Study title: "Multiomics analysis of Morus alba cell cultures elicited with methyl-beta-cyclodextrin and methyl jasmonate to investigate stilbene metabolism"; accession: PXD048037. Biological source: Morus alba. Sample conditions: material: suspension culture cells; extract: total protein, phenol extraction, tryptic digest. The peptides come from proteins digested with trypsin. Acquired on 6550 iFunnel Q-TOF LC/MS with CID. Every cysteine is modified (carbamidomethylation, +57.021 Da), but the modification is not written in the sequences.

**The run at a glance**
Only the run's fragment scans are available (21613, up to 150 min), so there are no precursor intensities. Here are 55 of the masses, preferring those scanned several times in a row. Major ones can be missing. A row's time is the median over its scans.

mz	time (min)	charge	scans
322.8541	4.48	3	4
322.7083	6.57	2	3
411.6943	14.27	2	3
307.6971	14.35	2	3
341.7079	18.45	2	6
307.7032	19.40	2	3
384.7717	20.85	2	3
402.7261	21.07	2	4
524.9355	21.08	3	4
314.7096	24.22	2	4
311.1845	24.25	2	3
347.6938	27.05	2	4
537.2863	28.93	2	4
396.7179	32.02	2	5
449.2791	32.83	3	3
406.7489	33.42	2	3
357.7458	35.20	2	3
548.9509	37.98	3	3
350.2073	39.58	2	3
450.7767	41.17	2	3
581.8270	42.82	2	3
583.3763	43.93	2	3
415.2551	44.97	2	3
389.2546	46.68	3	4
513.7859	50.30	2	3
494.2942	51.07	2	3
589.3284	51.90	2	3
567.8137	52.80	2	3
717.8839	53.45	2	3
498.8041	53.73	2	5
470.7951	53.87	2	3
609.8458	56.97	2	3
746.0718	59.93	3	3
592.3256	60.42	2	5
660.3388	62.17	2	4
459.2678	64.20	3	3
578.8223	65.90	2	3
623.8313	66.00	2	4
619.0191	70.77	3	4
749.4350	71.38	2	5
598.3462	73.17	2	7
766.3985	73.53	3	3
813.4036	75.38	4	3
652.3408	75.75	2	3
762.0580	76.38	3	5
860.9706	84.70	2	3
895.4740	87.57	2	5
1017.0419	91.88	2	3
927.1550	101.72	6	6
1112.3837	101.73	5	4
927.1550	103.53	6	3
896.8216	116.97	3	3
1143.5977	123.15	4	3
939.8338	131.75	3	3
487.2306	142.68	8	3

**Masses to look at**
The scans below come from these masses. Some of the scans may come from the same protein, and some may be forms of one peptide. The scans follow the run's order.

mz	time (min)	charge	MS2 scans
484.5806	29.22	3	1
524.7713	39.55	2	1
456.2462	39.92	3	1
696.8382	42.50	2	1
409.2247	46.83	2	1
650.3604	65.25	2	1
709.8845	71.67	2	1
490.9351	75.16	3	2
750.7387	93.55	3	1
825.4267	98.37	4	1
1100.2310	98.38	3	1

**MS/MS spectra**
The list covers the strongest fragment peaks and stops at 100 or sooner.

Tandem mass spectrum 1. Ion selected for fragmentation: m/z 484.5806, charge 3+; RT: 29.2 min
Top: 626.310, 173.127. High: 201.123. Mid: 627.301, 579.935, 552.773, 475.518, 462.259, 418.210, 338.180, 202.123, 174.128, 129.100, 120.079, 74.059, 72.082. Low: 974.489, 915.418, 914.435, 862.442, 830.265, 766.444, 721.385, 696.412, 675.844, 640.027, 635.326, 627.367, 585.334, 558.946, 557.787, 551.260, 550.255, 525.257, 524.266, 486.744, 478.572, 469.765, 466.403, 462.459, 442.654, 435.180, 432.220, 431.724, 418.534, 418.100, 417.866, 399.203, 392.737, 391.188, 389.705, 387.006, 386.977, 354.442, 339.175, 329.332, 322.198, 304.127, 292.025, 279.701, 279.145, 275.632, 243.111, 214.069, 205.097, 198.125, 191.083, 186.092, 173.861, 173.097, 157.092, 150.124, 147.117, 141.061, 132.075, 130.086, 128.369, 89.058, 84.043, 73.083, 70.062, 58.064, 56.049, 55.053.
Putative IDs: {"TVFGGQPSKPDYR": 0.99}
Ions assigned: 338.180: y2 +YR, 550.255: y4 +PD, 275.632: y4^2, 862.442: y7 +PSK, 431.724: y7^2, 524.266: y9^2 +GQ, 552.773: y10^2 +G, 626.310: y11^2 +F, 675.844: y12^2 +V, 201.123: b2 +TV, 557.787: b11^2, 486.744: y8-18^2, 74.059: a1, 173.127: a2, 478.572: parent-18^3, 205.097: int. FG, 243.111: int. GGQ, 72.082: immonium V, 120.079: immonium F

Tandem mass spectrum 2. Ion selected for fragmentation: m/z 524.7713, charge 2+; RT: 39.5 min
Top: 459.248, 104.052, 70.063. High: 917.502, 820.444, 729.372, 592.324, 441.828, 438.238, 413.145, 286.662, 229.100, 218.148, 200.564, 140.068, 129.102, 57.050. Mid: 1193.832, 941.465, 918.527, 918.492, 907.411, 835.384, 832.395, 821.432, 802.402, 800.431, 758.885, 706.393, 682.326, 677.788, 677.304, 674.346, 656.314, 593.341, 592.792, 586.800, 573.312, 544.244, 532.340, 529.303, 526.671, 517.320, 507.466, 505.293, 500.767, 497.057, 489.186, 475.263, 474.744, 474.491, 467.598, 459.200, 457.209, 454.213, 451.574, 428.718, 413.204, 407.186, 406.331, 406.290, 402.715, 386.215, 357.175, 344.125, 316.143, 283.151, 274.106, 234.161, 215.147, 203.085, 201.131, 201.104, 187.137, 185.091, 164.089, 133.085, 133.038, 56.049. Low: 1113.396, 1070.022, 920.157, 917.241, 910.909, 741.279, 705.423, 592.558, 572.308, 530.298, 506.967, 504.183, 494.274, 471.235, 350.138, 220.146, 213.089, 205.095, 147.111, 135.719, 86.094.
Putative IDs: {"MPDISSVTAK": 0.99}
Ions assigned: 147.111: y1 +K, 218.148: y2 +A, 505.293: y5 +SVT, 592.324: y6 +S, 705.423: y7 +I, 820.444: y8 +D, 917.502: y9 +P, 459.248: y9^2, 229.100: b2 +MP, 344.125: b3 +D, 457.209: b4 +I, 544.244: b5 +S, 129.102: y1-18, 201.104: a2, 70.063: immonium P, 86.094: immonium L/I, 104.052: immonium M

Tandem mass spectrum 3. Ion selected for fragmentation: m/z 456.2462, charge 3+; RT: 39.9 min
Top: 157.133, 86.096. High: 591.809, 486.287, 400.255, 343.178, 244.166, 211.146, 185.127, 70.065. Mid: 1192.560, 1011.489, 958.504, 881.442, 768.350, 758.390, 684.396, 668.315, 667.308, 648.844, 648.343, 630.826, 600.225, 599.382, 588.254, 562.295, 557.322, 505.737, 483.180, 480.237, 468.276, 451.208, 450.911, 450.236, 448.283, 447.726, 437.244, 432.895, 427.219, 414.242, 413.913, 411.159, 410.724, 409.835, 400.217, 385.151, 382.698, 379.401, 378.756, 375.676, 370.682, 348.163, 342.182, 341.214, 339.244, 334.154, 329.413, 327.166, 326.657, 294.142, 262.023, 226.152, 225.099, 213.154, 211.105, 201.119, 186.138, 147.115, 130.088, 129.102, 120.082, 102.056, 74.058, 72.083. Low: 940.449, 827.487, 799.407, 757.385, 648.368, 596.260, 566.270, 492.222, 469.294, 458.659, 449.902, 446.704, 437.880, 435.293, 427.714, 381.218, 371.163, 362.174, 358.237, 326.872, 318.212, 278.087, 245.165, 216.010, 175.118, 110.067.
Putative IDs: {"ALSHEETLEIPK": 0.99}
Ions assigned: 147.115: y1 +K, 244.166: y2 +P, 486.287: y4 +EI, 599.382: y5 +L, 958.504: y8 +EET, 591.809: y10^2 +SH, 648.343: y11^2 +L, 185.127: b2 +AL, 667.308: b6, 334.154: b6^2, 768.350: b7 +T, 881.442: b8 +L, 505.737: b9^2 +E, 562.295: b10^2 +I, 129.102: y1-18, 130.088: y1-17, 226.152: y2-18, 468.276: y4-18, 375.676: b7-18^2, 157.133: a2, 450.236: parent-18^3, 211.146: int. IP, 225.099: int. SH, 483.180: int. SHEE, 70.065: immonium P, 86.096: immonium L/I, 102.056: immonium E, 648.844: y11^2 13C

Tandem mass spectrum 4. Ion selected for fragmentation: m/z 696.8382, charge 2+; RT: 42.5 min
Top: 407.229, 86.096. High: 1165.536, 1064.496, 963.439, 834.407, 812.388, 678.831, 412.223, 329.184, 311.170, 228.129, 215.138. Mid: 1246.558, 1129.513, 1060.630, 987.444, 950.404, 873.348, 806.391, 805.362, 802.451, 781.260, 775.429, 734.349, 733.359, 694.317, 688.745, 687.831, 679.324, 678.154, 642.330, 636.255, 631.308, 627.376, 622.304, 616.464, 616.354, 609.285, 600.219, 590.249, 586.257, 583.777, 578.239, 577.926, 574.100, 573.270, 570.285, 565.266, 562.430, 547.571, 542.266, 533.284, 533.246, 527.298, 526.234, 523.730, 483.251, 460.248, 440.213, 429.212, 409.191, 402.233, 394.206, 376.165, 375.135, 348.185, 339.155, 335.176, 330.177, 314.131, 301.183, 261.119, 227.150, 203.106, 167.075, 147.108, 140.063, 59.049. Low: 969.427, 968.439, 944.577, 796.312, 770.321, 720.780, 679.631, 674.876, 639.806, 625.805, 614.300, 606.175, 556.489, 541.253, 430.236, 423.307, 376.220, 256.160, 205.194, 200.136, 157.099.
Putative IDs: {"GGITTETYYPYK": 0.99}
Ions assigned: 407.229: y3 +PYK, 570.285: y4 +Y, 733.359: y5 +Y, 834.407: y6 +T, 963.439: y7 +E, 1064.496: y8 +T, 1165.536: y9 +T, 639.806: y10^2 +I, 329.184: b4, 430.236: b5 +T, 1246.558: b11, 409.191: y6-17^2, 631.308: y10-17^2, 311.170: b4-18, 412.223: b5-18, 541.253: b6-18, 805.362: b8-18, 968.439: b9-18, 200.136: a3, 402.233: a5, 687.831: parent-18^2, 86.096: immonium L/I

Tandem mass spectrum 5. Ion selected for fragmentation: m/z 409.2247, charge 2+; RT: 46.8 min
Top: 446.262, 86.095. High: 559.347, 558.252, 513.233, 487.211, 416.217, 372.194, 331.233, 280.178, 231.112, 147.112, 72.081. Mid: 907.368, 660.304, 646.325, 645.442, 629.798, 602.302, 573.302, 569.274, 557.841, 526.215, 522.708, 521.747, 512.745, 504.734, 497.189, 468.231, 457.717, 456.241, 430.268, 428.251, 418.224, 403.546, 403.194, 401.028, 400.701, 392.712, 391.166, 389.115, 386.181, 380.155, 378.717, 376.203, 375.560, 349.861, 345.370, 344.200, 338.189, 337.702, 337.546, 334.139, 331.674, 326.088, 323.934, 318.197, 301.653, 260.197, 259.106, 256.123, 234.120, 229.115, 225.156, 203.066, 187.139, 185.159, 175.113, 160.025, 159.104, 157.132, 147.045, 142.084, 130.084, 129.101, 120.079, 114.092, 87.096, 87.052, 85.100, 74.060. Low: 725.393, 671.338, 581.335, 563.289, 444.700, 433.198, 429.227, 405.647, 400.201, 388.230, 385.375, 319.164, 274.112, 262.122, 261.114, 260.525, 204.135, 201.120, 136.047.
Putative IDs: unidentified

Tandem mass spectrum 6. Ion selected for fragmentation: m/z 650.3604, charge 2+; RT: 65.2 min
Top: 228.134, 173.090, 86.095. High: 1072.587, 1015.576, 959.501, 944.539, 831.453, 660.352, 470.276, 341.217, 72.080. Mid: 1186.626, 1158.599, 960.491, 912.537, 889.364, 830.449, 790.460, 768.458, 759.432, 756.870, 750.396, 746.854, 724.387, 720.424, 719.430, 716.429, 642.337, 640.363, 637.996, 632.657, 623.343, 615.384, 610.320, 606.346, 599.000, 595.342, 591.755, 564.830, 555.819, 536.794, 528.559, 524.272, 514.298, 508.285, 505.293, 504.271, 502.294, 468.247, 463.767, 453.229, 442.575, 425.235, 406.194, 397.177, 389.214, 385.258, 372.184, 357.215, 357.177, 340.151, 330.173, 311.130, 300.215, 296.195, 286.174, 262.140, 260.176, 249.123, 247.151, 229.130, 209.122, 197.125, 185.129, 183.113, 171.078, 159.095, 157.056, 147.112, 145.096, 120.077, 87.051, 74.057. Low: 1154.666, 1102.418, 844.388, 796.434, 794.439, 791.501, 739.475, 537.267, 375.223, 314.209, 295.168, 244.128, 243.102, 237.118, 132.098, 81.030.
Putative IDs: {"LNLEAVGVELDK": 0.99}
Ions assigned: 147.112: y1 +K, 262.140: y2 +D, 375.223: y3 +L, 504.271: y4 +E, 660.352: y6 +GV, 759.432: y7 +V, 830.449: y8 +A, 959.501: y9 +E, 1072.587: y10 +L, 536.794: y10^2, 1186.626: y11 +N, 228.134: b2 +LN, 341.217: b3 +L, 640.363: b6 +EAV, 244.128: y2-18, 357.215: y3-18, 642.337: y6-18, 453.229: b4-17, 524.272: b5-17, 623.343: b6-17, 357.177: int. NLE, 72.080: immonium V, 86.095: immonium L/I
Apparently also in the isolation window: TAIAIDTILNQK [z=2] - 173.090: b2, 286.174: b3, 389.214: y3, 502.294: y4, 615.384: y5, 716.429: y6, 831.453: y7, 912.537: b9, 944.539: y8, 1015.576: y9

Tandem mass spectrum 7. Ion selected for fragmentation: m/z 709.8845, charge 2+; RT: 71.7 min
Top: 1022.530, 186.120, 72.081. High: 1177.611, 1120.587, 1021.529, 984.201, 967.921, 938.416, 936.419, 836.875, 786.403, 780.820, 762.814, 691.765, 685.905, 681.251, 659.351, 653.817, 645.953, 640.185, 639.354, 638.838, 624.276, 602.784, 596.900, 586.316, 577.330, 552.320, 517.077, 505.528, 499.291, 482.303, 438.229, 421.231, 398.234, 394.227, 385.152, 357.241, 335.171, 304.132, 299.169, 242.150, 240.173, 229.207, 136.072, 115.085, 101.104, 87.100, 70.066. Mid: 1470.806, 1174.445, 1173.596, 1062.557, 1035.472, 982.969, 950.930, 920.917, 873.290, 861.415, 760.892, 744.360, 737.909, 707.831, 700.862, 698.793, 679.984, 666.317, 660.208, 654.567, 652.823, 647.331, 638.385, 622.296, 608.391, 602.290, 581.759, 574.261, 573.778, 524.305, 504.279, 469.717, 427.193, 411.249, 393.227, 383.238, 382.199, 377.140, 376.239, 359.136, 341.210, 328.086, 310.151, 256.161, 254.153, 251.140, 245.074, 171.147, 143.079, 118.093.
Putative IDs: {"AAVGVTDEVLAFAR": 0.99}
Ions assigned: 393.227: y3 +FAR, 577.330: y5 +LA, 1021.529: y9, 1120.587: y10 +V, 1177.611: y11 +G, 638.838: y12^2 +V, 143.079: b2 +AA, 242.150: b3 +V, 299.169: b4 +G, 398.234: b5 +V, 499.291: b6 +T, 1173.596: b12, 394.227: y7-18^2, 115.085: a2, 700.862: parent-18^2, 72.081: immonium V, 1022.530: y9 13C

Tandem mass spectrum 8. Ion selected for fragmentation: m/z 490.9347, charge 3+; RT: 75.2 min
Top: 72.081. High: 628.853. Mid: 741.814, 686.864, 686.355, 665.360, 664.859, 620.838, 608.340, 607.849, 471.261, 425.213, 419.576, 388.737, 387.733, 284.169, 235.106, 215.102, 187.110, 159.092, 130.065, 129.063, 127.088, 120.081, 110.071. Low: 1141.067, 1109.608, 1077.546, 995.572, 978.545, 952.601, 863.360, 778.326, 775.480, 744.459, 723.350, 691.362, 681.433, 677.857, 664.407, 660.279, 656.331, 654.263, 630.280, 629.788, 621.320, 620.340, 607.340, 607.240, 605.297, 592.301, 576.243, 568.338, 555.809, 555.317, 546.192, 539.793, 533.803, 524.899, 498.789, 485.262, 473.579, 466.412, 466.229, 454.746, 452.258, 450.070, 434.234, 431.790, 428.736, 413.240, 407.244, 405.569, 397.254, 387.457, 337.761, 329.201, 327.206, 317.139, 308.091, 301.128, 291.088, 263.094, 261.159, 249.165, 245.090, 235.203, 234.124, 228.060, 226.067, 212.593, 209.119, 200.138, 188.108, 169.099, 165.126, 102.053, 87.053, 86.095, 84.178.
Putative IDs: {"VDFNWQK[Carbamyl]LLHK": 0.85}
Ions assigned: 284.169: y2 +HK, 397.254: y3 +L, 681.433: y5 +K[Carbamyl]L, 995.572: y7 +WQ, 1109.608: y8 +N, 555.317: y8^2, 628.853: y9^2 +F, 686.355: y10^2 +D, 215.102: b2 +VD, 664.407: y5-17, 978.545: y7-17, 620.340: y9-17^2, 677.857: y10-17^2, 187.110: a2, 485.262: parent-17^3, 301.128: int. NW, 72.081: immonium V, 86.095: immonium L/I, 110.071: immonium H, 120.081: immonium F, 159.092: immonium W

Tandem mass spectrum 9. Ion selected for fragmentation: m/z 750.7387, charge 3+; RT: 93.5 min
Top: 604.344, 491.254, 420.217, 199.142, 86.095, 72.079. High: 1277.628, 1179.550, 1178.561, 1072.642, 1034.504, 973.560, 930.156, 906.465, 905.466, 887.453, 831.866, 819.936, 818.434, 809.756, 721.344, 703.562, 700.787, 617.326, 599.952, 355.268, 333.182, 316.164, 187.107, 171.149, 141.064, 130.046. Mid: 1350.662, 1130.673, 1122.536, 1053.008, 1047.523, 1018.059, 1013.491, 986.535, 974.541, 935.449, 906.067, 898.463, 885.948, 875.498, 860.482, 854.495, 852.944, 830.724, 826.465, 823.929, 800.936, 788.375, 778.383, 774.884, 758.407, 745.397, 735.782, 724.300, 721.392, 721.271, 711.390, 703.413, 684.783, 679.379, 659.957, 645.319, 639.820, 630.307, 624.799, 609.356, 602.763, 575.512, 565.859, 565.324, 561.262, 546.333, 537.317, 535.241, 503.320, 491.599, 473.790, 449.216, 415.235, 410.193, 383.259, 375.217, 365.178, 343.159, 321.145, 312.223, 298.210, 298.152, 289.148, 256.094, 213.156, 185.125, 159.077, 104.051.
Putative IDs: {"VVLAYLNSLVGSESDVLASASR": 0.99}
Ions assigned: 333.182: y3 +ASR, 420.217: y4 +S, 491.254: y5 +A, 604.344: y6 +L, 703.413: y7 +V, 818.434: y8 +D, 905.466: y9 +S, 1034.504: y10 +E, 561.262: y11^2 +S, 1178.561: y12 +G, 1277.628: y13 +V, 852.944: y17^2, 199.142: b2 +VV, 312.223: b3 +L, 383.259: b4 +A, 546.333: b5 +Y, 860.482: b8 +LNS, 973.560: b9 +L, 1072.642: b10 +V, 316.164: y3-17, 887.453: y9-18, 630.307: y13-18^2, 171.149: a2, 355.268: a4, 141.064: int. AS-18, 159.077: int. AS, 213.156: int. VL, 72.079: immonium V, 86.095: immonium L/I

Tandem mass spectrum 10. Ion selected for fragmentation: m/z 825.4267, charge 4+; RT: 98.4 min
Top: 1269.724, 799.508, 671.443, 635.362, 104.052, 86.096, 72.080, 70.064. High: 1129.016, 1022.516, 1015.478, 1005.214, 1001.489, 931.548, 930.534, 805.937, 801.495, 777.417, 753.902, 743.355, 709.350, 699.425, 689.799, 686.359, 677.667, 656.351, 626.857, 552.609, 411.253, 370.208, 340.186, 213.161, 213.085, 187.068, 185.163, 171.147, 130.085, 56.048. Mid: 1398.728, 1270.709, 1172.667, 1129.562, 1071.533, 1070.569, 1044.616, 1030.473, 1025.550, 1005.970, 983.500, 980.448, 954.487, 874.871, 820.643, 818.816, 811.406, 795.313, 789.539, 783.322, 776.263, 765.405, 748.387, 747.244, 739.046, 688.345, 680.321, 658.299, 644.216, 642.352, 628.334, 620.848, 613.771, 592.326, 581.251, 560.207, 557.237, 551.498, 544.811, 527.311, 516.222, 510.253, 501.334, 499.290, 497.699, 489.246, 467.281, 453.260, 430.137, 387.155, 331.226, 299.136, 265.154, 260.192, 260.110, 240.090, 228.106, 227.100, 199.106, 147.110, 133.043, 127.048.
Putative IDs: {"LVVDAETDKVLGASMCGPDAPEIMQGIAVALK": 0.90}
Ions assigned: 260.192: y2 +LK, 501.334: y5 +AVA, 671.443: y7 +GI, 799.508: y8 +Q, 930.534: y9 +M, 1172.667: y11 +EI, 1269.724: y12 +P, 635.362: y12^2, 213.161: b2 +LV, 1070.569: b10, 592.326: b11^2 +L, 620.848: b12^2 +G, 656.351: b13^2 +A, 1398.728: b14 +S, 765.405: b15^2 +M, 1015.478: b20^2, 130.085: y1-17, 626.857: y12-17^2, 954.487: b9-17, 185.163: a2, 340.186: int. PEI, 370.208: int. QGIA, 430.137: int. CGPD, 70.064: immonium P, 72.080: immonium V, 86.096: immonium L/I, 104.052: immonium M, 133.043: immonium C(cam)

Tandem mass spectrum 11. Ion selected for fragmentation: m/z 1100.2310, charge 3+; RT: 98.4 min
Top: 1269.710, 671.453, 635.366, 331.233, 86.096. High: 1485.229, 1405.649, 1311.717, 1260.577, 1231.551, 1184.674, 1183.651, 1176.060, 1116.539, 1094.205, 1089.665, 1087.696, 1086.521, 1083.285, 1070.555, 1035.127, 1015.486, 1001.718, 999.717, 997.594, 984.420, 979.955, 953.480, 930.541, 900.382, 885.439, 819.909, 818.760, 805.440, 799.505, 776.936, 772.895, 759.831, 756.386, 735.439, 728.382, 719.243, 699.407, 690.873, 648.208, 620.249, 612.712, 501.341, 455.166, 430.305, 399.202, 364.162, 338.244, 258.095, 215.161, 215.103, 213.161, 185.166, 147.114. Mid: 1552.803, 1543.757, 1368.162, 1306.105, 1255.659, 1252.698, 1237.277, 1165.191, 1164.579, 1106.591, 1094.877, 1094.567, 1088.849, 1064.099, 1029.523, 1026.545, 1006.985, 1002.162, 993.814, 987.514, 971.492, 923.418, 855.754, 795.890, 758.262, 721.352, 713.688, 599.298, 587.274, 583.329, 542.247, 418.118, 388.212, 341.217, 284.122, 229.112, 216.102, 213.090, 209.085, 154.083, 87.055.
The same neutral mass as scan 10, in a different charge state and at about the same time. Recurring here: that scan's b10, b20^2, y5, y7, y8, y9, y12 and y12^2.
Putative IDs: {"LVVDAETDKVLGASMCGPDAPEIMQGIAVALK": 0.99}
Ions assigned: 147.114: y1 +K, 331.233: y3 +AL, 430.305: y4 +V, 501.341: y5 +A, 671.453: y7 +GI, 799.505: y8 +Q, 930.541: y9 +M, 1269.710: y12 +PEI, 635.366: y12^2, 776.936: y15^2 +PDA, 805.440: y16^2 +G, 885.439: y17^2 +C, 1164.579: y23^2, 1543.757: y30^2, 213.161: b2 +LV, 728.382: b7, 971.492: b9 +DK, 1070.555: b10 +V, 1183.651: b11 +L, 1311.717: b13 +GA, 979.955: b19^2, 1015.486: b20^2 +A, 1252.698: y12-17, 1485.229: y29-18^2, 953.480: b9-18, 583.329: b11-18^2, 690.873: b14-18^2, 756.386: b15-18^2, 1006.985: b20-17^2, 1176.060: b23-18^2, 1306.105: b25-17^2, 185.166: a2, 1094.205: parent-18^3, 1094.567: parent-17^3, 215.103: int. VD, 284.122: int. PDA, 341.217: int. VLGA, 86.096: immonium L/I

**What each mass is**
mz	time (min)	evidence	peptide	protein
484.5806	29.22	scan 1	TVFGGQPSKPDYR	Glutathione reductase (A0A6G8IU05)
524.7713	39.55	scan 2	MPDISSVTAK	Nascent polypeptide-associated complex subunit alpha-like protein 2 (W9RT39)
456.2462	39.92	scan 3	ALSHEETLEIPK	Gamma carbonic anhydrase-like 2 (W9QC98)
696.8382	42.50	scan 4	GGITTETYYPYK	Vignain (W9RJW0)
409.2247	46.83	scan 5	unknown	-
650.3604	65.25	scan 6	LNLEAVGVELDK	Glutathione reductase (A0A6G8IU05)
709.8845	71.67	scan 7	AAVGVTDEVLAFAR	BSD domain-containing protein (W9S629)
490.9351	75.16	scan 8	VDFNWQK[Carbamyl]LLHK	Glutathione reductase (A0A6G8IU05)
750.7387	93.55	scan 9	VVLAYLNSLVGSESDVLASASR	Protein disulfide-isomerase (W9RV77)
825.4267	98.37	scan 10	LVVDAETDKVLGASMCGPDAPEIMQGIAVALK	Glutathione reductase (A0A6G8IU05)
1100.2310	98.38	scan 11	LVVDAETDKVLGASMCGPDAPEIMQGIAVALK	Glutathione reductase (A0A6G8IU05)

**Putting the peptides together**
- Scans 1, 6, 8, 10 and 11: 4 peptides of Glutathione reductase (GR, A0A6G8IU05, Morus alba). These scans cover residues 105-115, 302-313, 356-368 and 423-454 of its 496 residues.